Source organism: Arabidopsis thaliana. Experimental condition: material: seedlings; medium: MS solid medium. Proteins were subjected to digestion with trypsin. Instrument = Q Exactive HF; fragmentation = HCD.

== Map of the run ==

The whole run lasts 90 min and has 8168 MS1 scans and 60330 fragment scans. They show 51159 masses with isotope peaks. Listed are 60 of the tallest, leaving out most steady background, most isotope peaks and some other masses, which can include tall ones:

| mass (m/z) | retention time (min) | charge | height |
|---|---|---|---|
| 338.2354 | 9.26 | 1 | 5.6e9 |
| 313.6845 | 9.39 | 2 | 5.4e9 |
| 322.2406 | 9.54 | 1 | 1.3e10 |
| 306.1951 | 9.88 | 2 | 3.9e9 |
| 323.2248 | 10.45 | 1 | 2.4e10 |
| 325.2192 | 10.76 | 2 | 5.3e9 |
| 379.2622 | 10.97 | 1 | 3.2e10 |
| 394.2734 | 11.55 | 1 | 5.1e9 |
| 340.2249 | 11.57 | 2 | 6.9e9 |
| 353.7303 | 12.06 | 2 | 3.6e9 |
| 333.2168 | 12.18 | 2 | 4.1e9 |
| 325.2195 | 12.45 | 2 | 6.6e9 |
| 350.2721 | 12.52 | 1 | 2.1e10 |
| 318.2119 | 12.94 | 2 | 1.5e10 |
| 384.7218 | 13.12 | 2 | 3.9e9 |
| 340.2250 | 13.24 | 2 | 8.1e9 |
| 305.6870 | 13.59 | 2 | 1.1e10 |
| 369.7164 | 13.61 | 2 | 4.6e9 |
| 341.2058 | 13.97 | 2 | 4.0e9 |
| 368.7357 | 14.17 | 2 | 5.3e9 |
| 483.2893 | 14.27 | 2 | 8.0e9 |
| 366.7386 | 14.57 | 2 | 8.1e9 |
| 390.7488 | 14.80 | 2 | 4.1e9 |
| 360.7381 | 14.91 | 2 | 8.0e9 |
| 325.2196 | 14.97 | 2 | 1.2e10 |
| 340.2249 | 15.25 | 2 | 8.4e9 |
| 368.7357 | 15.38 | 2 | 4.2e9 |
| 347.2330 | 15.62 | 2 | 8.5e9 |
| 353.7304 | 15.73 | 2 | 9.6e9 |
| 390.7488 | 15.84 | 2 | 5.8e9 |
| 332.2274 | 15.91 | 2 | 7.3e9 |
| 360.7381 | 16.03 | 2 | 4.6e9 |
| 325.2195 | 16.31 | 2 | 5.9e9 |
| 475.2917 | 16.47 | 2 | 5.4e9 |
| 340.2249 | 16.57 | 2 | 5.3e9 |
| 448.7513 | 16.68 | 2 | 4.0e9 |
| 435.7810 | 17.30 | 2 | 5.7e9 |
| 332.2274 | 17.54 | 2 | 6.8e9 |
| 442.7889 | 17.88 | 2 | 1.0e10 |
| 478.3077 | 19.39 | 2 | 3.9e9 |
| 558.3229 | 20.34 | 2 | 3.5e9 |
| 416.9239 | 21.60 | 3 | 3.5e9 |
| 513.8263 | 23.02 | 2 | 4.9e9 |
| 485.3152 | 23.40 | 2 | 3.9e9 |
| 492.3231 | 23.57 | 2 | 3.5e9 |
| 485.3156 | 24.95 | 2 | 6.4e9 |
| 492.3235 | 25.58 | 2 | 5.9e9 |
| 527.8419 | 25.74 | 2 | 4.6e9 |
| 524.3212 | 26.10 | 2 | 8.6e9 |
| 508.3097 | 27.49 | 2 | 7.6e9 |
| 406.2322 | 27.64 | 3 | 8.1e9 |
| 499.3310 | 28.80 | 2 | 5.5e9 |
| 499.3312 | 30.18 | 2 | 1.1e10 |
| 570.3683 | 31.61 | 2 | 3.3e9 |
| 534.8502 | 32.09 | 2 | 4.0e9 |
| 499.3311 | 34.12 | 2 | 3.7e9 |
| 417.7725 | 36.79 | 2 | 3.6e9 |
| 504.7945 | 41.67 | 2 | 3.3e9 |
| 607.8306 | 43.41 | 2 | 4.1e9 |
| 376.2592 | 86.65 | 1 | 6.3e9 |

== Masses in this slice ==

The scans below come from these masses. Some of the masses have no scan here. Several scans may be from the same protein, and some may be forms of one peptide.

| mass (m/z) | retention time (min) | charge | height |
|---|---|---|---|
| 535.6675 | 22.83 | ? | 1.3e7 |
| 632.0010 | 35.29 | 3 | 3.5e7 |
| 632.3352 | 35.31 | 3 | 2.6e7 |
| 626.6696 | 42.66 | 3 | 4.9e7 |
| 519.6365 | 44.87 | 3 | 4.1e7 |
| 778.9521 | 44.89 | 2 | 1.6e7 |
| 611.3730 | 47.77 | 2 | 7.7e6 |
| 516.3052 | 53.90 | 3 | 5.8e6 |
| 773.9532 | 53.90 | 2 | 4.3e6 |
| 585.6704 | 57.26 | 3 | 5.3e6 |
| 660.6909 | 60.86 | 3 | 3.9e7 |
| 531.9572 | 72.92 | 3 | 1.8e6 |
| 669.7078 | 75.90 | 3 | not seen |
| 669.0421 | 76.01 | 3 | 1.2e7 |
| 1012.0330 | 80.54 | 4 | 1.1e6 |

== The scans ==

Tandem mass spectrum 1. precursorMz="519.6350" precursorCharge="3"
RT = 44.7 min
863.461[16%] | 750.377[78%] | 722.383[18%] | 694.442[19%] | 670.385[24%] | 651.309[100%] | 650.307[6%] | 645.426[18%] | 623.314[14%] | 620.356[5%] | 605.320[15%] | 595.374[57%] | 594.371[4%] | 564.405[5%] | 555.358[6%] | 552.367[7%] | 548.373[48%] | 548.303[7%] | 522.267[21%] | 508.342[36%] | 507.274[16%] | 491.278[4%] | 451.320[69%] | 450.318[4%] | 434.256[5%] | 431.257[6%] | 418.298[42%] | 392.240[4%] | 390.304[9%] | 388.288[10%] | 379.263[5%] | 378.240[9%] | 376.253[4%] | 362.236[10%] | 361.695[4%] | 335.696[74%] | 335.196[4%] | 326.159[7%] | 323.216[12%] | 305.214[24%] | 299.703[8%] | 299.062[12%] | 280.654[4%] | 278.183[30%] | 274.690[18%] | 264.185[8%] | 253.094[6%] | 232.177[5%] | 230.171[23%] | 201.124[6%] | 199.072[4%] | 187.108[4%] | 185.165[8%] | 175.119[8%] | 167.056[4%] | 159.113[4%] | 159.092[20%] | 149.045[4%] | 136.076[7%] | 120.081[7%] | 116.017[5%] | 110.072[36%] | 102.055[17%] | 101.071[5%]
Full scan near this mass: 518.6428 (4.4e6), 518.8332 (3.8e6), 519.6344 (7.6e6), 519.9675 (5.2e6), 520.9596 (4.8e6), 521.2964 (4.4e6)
Ion assignments: y1+ at 451.32; y2+ at 508.34; y3+ at 595.37; y4+ at 694.44; b1+ at 362.24; b2+ at 522.27; b3+ at 651.31; b4+ at 750.38; b5+ at 863.46; a3+ at 623.31; a4+ at 722.38; immonium E at 102.06; cleaved tag at 305.21
Rank 1: [TMTpro]-GC[Carbamidomethyl]EVIVSGK[TMTpro] (prob. 99%)
Protein: Small ribosomal subunit protein uS3z (RPS3A, Q9SIP7) (or a close relative)

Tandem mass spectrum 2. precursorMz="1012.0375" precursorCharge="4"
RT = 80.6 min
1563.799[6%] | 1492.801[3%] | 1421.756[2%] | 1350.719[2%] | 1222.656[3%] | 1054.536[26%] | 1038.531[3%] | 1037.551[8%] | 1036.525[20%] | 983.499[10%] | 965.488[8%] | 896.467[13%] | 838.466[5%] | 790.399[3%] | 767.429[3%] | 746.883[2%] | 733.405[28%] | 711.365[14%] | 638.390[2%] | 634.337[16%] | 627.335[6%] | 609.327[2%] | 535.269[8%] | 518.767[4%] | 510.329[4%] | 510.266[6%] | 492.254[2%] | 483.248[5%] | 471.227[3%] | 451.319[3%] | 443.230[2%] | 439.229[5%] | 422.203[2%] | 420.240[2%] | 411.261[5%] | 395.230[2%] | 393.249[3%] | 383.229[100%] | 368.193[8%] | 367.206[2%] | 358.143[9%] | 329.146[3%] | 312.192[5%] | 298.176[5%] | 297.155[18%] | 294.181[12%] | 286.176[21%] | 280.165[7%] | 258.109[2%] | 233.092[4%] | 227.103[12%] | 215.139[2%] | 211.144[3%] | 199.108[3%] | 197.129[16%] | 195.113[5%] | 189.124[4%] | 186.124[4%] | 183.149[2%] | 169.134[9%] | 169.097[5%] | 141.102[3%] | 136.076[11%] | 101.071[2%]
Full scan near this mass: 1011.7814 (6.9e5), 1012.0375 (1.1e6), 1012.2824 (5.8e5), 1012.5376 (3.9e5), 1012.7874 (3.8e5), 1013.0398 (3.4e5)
Ion assignments: y2+ at 189.12; y3+ at 286.18; y4+ at 383.23; b1+ at 420.24; b2+ at 535.27; b3+ at 634.34; b4+ at 733.41; b5+ at 896.47; b6+ at 983.50; b7+ at 1054.54; b13+ at 1563.80; b6-H2O+ at 965.49; b7-H2O+ at 1036.53; int(AP-CO) at 141.10; int(AP) at 169.10; int(PV-CO) at 169.13; int(PL-CO) at 183.15; int(PP) at 195.11; int(PV) at 197.13; int(PE-CO) at 199.11; int(PL) at 211.14; int(TL) at 215.14; int(PE) at 227.10; int(QE) at 258.11; int(PVT-H2O) at 280.17; int(PPV) at 294.18; int(PAQ) at 297.16; int(PVT) at 298.18; int(PLT) at 312.19; int(QEA) at 329.15; int(PEM) at 358.14; int(APAQ) at 368.19; int(PVTL) at 411.26; int(PAQAA) at 439.23; int(PEMI) at 471.23; int(PAQAAA) at 510.27; int(PVTLV) at 510.33; int(PLTTVD) at 627.34; int(PVTLVQ) at 638.39; immonium Q at 101.07; immonium Y at 136.08
Rank 1: [TMTpro]-DDVVYSAPAQAAAPVTLVQEAPLTTVDYPEMIPPVA as its M+2 isotope (prob. 90%)
Protein: Small ribosomal subunit protein uS3z (RPS3A, Q9SIP7)

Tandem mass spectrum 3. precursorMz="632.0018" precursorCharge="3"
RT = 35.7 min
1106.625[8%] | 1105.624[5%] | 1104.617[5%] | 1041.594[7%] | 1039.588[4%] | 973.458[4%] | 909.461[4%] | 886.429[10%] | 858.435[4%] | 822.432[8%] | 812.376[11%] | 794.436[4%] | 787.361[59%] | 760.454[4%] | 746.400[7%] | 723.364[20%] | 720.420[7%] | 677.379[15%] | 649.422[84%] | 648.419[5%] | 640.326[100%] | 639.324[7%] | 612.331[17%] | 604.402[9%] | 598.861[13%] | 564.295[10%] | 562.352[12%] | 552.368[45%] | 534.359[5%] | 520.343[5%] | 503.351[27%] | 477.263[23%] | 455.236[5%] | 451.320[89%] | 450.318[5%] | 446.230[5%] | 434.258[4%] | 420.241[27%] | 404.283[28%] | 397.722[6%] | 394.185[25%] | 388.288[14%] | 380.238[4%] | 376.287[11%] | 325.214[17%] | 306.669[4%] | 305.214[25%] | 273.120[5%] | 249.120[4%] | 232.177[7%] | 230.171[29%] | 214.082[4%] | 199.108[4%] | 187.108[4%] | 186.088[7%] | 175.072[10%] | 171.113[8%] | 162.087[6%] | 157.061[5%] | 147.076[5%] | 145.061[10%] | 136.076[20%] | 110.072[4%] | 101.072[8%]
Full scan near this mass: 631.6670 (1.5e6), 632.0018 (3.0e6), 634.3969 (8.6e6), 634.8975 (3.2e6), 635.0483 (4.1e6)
Ion assignments: y1+ at 451.32; y2+ at 552.37; y3+ at 649.42; y3++ at 325.21; b1+ at 420.24; b2+ at 477.26; b3+ at 640.33; b4+ at 787.36; b5+ at 886.43; b6+ at 973.46; y2-H2O+ at 534.36; y4-NH3+ at 760.45; y4-H2O++ at 380.24; b4-CH4SO+ at 723.36; b5-CH4SO+ at 822.43; b6-CH4SO+ at 909.46; a3+ at 612.33; a5+ at 858.44; int(SG) at 145.06; int(SS-CO) at 147.08; int(SS-H2O) at 157.06; int(PT-CO) at 171.11; int(SS) at 175.07; int(GQ) at 186.09; int(VS) at 187.11; int(PT) at 199.11; int(SGQ) at 273.12; immonium Q at 101.07; immonium Y at 136.08; cleaved tag at 305.21
Rank 1: [TMTpro]-DGYM[Oxidation]VSSGQPTK[TMTpro] (prob. 99%)
Protein: Small ribosomal subunit protein uS3z (RPS3A, Q9SIP7) (or a close relative)

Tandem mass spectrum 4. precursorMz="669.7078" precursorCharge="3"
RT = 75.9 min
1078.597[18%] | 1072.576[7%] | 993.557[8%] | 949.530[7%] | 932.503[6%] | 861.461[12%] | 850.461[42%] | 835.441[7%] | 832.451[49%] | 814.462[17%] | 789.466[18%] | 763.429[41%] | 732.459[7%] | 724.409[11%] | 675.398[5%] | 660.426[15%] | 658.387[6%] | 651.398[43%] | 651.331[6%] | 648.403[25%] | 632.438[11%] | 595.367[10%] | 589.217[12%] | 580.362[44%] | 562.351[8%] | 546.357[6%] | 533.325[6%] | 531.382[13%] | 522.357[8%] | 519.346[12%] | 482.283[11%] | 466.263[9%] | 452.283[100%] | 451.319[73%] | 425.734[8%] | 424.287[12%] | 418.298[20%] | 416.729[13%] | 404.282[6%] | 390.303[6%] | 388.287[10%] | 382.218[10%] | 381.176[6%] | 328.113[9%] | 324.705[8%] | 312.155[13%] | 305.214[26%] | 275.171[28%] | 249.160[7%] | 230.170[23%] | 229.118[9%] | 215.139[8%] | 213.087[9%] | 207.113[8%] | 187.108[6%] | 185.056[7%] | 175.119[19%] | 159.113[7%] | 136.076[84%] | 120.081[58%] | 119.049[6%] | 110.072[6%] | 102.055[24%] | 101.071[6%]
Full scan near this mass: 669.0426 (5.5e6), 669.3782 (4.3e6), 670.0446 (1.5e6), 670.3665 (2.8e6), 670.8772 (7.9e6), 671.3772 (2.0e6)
Ion assignments: y1+ at 451.32; y2+ at 580.36; y3+ at 651.40; y4+ at 814.46; b1+ at 452.28; b3+ at 648.40; b4+ at 763.43; b5+ at 850.46; b6+ at 949.53; y2-H2O+ at 562.35; b5-H2O+ at 832.45; a1+ at 424.29; int(SV-CO) at 159.11; int(SV) at 187.11; int(VE) at 229.12; int(PVD) at 312.16; immonium E at 102.06; immonium F at 120.08; immonium Y at 136.08; cleaved tag at 305.21
Rank 1: [TMTpro]-FPVDSVELYAEK[TMTpro] as its M+2 isotope (prob. 99%)
Protein: Small ribosomal subunit protein uS3z (RPS3A, Q9SIP7) (or a close relative)

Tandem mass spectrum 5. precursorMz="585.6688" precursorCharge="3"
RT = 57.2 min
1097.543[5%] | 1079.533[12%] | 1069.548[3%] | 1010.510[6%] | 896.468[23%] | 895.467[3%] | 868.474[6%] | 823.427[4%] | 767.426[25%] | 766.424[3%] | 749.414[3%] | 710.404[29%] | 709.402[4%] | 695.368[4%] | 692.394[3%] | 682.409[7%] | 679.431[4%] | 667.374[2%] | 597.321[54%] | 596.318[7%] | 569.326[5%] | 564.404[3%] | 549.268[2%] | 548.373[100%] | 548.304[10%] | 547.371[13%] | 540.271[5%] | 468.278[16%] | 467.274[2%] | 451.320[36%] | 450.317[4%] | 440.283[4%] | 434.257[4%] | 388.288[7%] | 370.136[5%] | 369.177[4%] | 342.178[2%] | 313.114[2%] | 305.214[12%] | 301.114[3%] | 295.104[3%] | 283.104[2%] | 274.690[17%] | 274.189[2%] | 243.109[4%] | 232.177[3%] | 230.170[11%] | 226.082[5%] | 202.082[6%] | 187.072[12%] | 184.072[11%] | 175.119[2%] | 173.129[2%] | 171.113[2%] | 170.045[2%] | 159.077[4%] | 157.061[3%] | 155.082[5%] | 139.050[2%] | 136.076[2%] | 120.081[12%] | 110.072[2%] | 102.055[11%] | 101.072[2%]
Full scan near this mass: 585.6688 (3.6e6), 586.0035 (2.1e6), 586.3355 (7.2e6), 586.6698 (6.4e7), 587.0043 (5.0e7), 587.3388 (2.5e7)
Ion assignments: y1+ at 451.32; y2+ at 564.40; y3+ at 679.43; b1+ at 434.26; b2+ at 548.30; b3+ at 695.37; b4+ at 823.43; y2-NH3++ at 274.19; a3+ at 667.37; immonium Q at 101.07; immonium E at 102.06; immonium F at 120.08; cleaved tag at 305.21
Rank 1: [TMTpro]-ENFQPGVDIK[TMTpro] (prob. 99%)
Protein: Electron transfer flavoprotein-ubiquinone oxidoreductase, mitochondrial (ETFQO, O22854)

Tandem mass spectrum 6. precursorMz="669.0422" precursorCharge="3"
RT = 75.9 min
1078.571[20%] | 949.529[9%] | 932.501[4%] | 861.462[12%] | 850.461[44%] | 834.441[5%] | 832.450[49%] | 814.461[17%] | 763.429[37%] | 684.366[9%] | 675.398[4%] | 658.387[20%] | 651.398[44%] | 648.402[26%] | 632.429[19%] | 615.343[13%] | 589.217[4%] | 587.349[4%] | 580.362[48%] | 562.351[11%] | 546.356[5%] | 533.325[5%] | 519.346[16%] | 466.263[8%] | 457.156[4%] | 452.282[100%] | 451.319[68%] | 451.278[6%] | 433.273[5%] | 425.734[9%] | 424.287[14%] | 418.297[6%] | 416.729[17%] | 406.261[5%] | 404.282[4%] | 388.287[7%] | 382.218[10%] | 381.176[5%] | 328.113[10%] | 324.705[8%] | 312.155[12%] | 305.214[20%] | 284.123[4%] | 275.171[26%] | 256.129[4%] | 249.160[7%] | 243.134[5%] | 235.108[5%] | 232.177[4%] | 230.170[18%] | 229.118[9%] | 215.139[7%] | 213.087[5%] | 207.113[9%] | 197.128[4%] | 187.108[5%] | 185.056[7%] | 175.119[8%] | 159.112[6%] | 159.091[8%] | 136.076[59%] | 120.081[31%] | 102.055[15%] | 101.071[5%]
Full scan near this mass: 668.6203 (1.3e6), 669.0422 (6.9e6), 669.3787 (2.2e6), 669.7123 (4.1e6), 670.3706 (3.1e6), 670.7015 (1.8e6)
Ion assignments: y1+ at 451.32; y2+ at 580.36; y3+ at 651.40; y4+ at 814.46; b1+ at 452.28; b3+ at 648.40; b4+ at 763.43; b5+ at 850.46; b6+ at 949.53; b7+ at 1078.57; y2-H2O+ at 562.35; b5-H2O+ at 832.45; a1+ at 424.29; int(SV-CO) at 159.11; int(SV) at 187.11; int(PV) at 197.13; int(YA-CO) at 207.11; int(EL-CO) at 215.14; int(VE) at 229.12; int(YA) at 235.11; int(EL) at 243.13; int(PVD) at 312.16; immonium E at 102.06; immonium F at 120.08; immonium Y at 136.08; cleaved tag at 305.21
Rank 1: [TMTpro]-FPVDSVELYAEK[TMTpro] (prob. 99%)
Protein: Small ribosomal subunit protein uS3z (RPS3A, Q9SIP7) (or a close relative)

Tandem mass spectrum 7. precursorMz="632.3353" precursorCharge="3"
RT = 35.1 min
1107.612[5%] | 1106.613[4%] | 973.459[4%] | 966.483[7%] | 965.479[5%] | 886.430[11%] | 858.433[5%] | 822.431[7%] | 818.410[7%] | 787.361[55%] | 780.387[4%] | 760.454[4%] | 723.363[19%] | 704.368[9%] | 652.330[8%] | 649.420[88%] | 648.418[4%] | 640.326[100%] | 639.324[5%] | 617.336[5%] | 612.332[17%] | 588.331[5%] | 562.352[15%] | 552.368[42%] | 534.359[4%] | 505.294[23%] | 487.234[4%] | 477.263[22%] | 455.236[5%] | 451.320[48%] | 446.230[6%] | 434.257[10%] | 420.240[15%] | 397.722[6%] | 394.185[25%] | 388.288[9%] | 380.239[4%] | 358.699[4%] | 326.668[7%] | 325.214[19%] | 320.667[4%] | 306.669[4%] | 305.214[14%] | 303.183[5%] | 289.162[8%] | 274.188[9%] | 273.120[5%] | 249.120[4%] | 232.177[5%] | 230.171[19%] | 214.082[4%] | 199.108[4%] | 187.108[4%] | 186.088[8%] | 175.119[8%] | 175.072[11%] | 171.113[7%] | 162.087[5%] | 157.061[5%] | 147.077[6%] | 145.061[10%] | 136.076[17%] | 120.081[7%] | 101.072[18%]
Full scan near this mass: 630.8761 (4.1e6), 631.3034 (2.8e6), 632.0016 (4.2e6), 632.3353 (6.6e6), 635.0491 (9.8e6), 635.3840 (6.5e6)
Ion assignments: y1+ at 451.32; y2+ at 552.37; y3+ at 649.42; y3++ at 325.21; b1+ at 420.24; b2+ at 477.26; b3+ at 640.33; b4+ at 787.36; b5+ at 886.43; b6+ at 973.46; y2-H2O+ at 534.36; y4-NH3+ at 760.45; y4-H2O++ at 380.24; b4-CH4SO+ at 723.36; b5-CH4SO+ at 822.43; a3+ at 612.33; a5+ at 858.43; int(SG) at 145.06; int(SS-CO) at 147.08; int(SS-H2O) at 157.06; int(PT-CO) at 171.11; int(SS) at 175.07; int(GQ) at 186.09; int(VS) at 187.11; int(PT) at 199.11; int(SGQ) at 273.12; immonium Q at 101.07; immonium Y at 136.08; cleaved tag at 305.21
Rank 1: [TMTpro]-DGYM[Oxidation]VSSGQPTK[TMTpro] as its M+1 isotope (prob. 99%)
Protein: Small ribosomal subunit protein uS3z (RPS3A, Q9SIP7) (or a close relative)

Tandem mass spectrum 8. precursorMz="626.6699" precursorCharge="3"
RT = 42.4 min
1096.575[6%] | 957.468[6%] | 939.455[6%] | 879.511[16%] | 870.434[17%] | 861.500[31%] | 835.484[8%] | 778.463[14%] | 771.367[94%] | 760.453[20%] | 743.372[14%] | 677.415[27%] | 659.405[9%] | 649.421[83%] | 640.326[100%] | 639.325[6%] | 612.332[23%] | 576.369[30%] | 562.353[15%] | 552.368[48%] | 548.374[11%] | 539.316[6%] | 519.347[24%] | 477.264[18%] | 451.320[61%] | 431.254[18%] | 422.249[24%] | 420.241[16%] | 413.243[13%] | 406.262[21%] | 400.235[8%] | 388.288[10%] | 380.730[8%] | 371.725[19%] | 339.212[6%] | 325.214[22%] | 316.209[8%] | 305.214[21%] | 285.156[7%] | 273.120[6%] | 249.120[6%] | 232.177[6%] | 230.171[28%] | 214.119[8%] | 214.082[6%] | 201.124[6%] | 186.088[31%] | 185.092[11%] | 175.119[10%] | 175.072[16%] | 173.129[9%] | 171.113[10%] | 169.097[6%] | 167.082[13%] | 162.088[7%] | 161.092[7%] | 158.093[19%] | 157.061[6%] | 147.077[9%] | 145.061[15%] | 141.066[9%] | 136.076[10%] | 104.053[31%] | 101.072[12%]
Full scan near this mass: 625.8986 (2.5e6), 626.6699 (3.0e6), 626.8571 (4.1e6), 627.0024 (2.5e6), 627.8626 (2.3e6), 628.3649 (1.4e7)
Against scan 3, the neutral mass is about 16.00 Da lighter. The peaks in common include scan 3's b1+, b2+, b3+, y1+, y2+, y3+ and y3++. Shifted by that mass: that scan's b4+ to 771.37, b5+ to 870.43, b6+ to 957.47.
Ion assignments: y1+ at 451.32; y2+ at 552.37; y3+ at 649.42; y3++ at 325.21; b1+ at 420.24; b2+ at 477.26; b3+ at 640.33; b4+ at 771.37; b5+ at 870.43; b6+ at 957.47; y3-H2O++ at 316.21; y4-NH3+ at 760.45; y4-NH3++ at 380.73; b6-H2O+ at 939.46; a3+ at 612.33; a4+ at 743.37; int(SG) at 145.06; int(SS-CO) at 147.08; int(SS-H2O) at 157.06; int(GQ-CO) at 158.09; int(SS) at 175.07; int(GQ) at 186.09; int(SGQ) at 273.12; immonium Q at 101.07; immonium M at 104.05; immonium Y at 136.08; cleaved tag at 305.21
Rank 1: [TMTpro]-DGYMVSSGQPTK[TMTpro] (prob. 99%)
Protein: Small ribosomal subunit protein uS3z (RPS3A, Q9SIP7) (or a close relative)

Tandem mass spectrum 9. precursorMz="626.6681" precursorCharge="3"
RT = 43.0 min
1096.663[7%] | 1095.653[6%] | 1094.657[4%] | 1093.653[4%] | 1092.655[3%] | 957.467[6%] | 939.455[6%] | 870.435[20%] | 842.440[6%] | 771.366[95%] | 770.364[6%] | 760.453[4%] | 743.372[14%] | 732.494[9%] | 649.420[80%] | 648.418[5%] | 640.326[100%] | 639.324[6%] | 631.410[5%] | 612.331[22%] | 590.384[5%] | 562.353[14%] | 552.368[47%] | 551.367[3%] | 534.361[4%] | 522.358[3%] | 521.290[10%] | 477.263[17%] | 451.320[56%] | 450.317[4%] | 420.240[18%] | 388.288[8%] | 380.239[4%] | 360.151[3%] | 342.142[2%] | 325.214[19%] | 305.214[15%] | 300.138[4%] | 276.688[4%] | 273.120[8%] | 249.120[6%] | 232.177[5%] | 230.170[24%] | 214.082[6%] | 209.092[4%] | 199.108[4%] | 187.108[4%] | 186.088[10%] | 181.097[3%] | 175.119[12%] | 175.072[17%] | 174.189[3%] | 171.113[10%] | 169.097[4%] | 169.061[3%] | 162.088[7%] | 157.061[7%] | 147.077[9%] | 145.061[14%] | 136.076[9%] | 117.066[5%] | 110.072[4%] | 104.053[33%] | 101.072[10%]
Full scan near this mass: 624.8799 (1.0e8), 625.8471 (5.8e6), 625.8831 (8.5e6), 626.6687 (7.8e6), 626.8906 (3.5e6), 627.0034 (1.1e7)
The same precursor as scan 8. Recurring here: scan 8's b3+, b4+, b5+, b6+, y1+, y2+, y3+ and y3++.
Ion assignments: y1+ at 451.32; y2+ at 552.37; y2++ at 276.69; y3+ at 649.42; y3++ at 325.21; b1+ at 420.24; b2+ at 477.26; b3+ at 640.33; b4+ at 771.37; b5+ at 870.44; b6+ at 957.47; y2-H2O+ at 534.36; y3-H2O+ at 631.41; y4-NH3+ at 760.45; y4-H2O++ at 380.24; b6-H2O+ at 939.46; a3+ at 612.33; a4+ at 743.37; a5+ at 842.44; int(SG-CO) at 117.07; int(SG) at 145.06; int(SS-CO) at 147.08; int(SS-H2O) at 157.06; int(VS-H2O) at 169.10; int(PT-CO) at 171.11; int(SS) at 175.07; int(PT-H2O) at 181.10; int(GQ) at 186.09; int(VS) at 187.11; int(PT) at 199.11; int(SGQ) at 273.12; int(SSGQ) at 360.15; immonium Q at 101.07; immonium M at 104.05; immonium Y at 136.08; cleaved tag at 305.21
Rank 1: [TMTpro]-DGYMVSSGQPTK[TMTpro] (prob. 99%)
Protein: Small ribosomal subunit protein uS3z (RPS3A, Q9SIP7) (or a close relative)

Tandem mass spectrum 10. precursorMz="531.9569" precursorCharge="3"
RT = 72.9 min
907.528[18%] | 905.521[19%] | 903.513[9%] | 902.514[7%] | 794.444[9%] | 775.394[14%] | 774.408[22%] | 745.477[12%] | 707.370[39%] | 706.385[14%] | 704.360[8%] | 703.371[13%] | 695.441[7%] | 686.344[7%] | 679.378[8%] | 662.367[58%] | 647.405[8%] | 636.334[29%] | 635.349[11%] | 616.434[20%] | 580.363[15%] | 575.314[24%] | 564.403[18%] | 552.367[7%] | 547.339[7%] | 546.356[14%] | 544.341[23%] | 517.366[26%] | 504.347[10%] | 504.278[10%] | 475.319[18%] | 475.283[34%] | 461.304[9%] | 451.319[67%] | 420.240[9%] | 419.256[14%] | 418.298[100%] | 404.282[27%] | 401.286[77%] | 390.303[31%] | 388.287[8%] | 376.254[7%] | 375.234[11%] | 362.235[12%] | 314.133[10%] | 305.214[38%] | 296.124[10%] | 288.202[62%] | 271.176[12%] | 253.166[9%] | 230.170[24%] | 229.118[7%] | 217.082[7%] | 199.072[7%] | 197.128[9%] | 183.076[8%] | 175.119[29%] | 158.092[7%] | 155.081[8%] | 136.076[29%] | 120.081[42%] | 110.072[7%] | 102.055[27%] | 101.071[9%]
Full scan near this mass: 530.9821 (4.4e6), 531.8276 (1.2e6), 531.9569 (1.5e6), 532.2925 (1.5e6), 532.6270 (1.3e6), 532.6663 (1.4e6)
Ion assignments: y1+ at 175.12; y2+ at 288.20; y3+ at 375.23; y4+ at 504.28; y5+ at 575.31; y6+ at 704.36; y7+ at 775.39; b1+ at 362.24; b2+ at 475.32; b3+ at 635.35; b4+ at 706.39; y1-NH3+ at 158.09; y2-NH3+ at 271.18; y6-H2O+ at 686.34; immonium E at 102.06; cleaved tag at 305.21
Rank 1: [TMTpro]-GLC[Carbamidomethyl]AIAQ[Deamidated]AESLR (prob. 60%); alternatively [TMTpro]-GLC[Carbamidomethyl]AIAQAESLR as its M+1 isotope (prob. 20%)
Either deamidation, or the instrument picked a heavier isotope.
Protein: Small ribosomal subunit protein uS3z (RPS3A, Q9SIP7) (or a close relative), if the peptide is right

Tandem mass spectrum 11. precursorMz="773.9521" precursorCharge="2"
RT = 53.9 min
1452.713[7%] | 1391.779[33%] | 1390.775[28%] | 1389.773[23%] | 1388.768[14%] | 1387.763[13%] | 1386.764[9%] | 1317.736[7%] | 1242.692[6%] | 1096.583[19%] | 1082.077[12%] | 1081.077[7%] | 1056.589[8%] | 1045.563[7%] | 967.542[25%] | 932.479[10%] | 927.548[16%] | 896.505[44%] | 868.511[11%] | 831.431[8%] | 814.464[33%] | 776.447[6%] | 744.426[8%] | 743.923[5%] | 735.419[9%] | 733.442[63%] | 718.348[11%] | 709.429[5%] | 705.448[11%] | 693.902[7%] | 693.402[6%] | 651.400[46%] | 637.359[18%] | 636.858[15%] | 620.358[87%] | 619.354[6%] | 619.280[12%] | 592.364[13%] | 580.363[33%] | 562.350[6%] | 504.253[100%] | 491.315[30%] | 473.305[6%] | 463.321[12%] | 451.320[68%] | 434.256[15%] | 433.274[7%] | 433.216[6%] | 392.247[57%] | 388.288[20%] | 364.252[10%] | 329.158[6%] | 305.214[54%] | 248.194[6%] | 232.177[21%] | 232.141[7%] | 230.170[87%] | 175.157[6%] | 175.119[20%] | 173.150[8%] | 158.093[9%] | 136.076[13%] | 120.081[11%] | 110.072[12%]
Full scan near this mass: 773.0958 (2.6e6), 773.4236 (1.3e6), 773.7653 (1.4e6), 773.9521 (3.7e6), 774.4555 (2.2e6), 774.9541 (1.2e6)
Relative to scan 6, this peptide measures about 458.22 Da lighter. Recurring here: scan 6's y1+, y2+, y3+ and y4+. Shifted by that mass: that scan's b5+ to 392.25 (b1+ here), b6+ to 491.32 (b2+ here), b7+ to 620.36 (b3+ here).
Ion assignments: y1+ at 451.32; y2+ at 580.36; y3+ at 651.40; y4+ at 814.46; y5+ at 927.55; y6+ at 1056.59; b1+ at 392.25; b2+ at 491.32; b3+ at 620.36; b4+ at 733.44; b5+ at 896.51; b6+ at 967.54; b7+ at 1096.58; y2-H2O+ at 562.35; b2-H2O+ at 473.31; a1+ at 364.25; a2+ at 463.32; a3+ at 592.36; a4+ at 705.45; a5+ at 868.51; immonium Y at 136.08; cleaved tag at 305.21
Rank 1: [TMTpro]-SVELYAEK[TMTpro] (prob. 99%)
Protein: Small ribosomal subunit protein uS3z (RPS3A, Q9SIP7) (or a close relative)

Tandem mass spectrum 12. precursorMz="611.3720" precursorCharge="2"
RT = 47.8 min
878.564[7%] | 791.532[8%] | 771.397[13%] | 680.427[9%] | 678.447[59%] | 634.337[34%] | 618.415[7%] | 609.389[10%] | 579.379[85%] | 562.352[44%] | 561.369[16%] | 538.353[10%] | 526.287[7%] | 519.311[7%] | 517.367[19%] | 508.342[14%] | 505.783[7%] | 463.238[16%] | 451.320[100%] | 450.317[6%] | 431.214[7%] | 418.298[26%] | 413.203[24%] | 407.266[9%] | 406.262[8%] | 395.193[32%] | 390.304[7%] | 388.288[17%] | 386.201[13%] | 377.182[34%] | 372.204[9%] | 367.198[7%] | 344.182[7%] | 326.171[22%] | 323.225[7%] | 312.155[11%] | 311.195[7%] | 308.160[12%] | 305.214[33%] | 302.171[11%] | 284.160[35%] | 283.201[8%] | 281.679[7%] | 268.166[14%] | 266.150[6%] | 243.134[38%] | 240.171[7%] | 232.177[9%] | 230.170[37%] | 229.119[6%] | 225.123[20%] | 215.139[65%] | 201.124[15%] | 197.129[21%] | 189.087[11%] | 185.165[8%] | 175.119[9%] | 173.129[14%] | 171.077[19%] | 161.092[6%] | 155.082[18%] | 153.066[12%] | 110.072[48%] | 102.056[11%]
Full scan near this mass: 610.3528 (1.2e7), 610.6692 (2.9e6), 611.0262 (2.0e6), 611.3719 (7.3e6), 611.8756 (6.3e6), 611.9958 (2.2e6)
Ion assignments: y1+ at 451.32; y2+ at 579.38; y3+ at 678.45; y4+ at 791.53; y5+ at 878.56; b2+ at 243.13; b3+ at 344.18; b4+ at 431.21; y2-H2O+ at 561.37; y2-NH3+ at 562.35; b2-H2O+ at 225.12; b3-H2O+ at 326.17; b4-H2O+ at 413.20; b5-H2O+ at 526.29; a1+ at 102.06; a2+ at 215.14; int(TS-CO) at 161.09; int(TS-H2O) at 171.08; int(SL-CO) at 173.13; int(TS) at 189.09; int(SL) at 201.12; int(LTS-H2O) at 284.16; int(LTS) at 302.17; cleaved tag at 305.21
Rank 1: ELTSLVQK[TMTpro] (prob. 99%)
Protein: Small ribosomal subunit protein uS3z (RPS3A, Q9SIP7) (or a close relative)

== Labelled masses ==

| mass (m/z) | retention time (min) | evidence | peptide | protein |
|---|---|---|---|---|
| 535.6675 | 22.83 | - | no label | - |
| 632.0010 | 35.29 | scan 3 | [TMTpro]-DGYM[Oxidation]VSSGQPTK[TMTpro] | RPS3A (or a close relative) |
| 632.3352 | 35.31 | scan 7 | [TMTpro]-DGYM[Oxidation]VSSGQPTK[TMTpro] as its M+1 isotope | RPS3A (or a close relative) |
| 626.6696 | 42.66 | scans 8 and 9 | [TMTpro]-DGYMVSSGQPTK[TMTpro] | RPS3A (or a close relative) |
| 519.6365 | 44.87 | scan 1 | [TMTpro]-GC[Carbamidomethyl]EVIVSGK[TMTpro] | RPS3A (or a close relative) |
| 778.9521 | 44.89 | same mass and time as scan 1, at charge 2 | [TMTpro]-GC[Carbamidomethyl]EVIVSGK[TMTpro] | RPS3A (or a close relative) |
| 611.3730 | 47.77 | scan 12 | ELTSLVQK[TMTpro] | RPS3A (or a close relative) |
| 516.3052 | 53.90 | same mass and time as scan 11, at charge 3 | [TMTpro]-SVELYAEK[TMTpro] | RPS3A (or a close relative) |
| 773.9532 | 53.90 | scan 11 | [TMTpro]-SVELYAEK[TMTpro] | RPS3A (or a close relative) |
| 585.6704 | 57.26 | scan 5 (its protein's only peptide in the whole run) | [TMTpro]-ENFQPGVDIK[TMTpro] | ETFQO (rests on one peptide) |
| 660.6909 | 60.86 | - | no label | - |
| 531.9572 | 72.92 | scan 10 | [TMTpro]-GLC[Carbamidomethyl]AIAQ[Deamidated]AESLR (uncertain) | RPS3A (or a close relative), if the peptide is right |
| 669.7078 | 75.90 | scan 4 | [TMTpro]-FPVDSVELYAEK[TMTpro] as its M+2 isotope | RPS3A (or a close relative) |
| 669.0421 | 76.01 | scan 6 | [TMTpro]-FPVDSVELYAEK[TMTpro] | RPS3A (or a close relative) |
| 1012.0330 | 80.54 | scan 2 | [TMTpro]-DDVVYSAPAQAAAPVTLVQEAPLTTVDYPEMIPPVA as its M+2 isotope | RPS3A |

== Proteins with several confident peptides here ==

- Scans 1, 2, 3, 4, 6, 7, 8, 9, 11 and 12: 6 peptides of Small ribosomal subunit protein uS3z (RPS3A, Q9SIP7). These scans cover residues 68-75, 79-90, 133-141, 154-165 and 215-250 of its 250 residues. 5 of the peptides could also come from a close relative. Scan 10 may belong here too.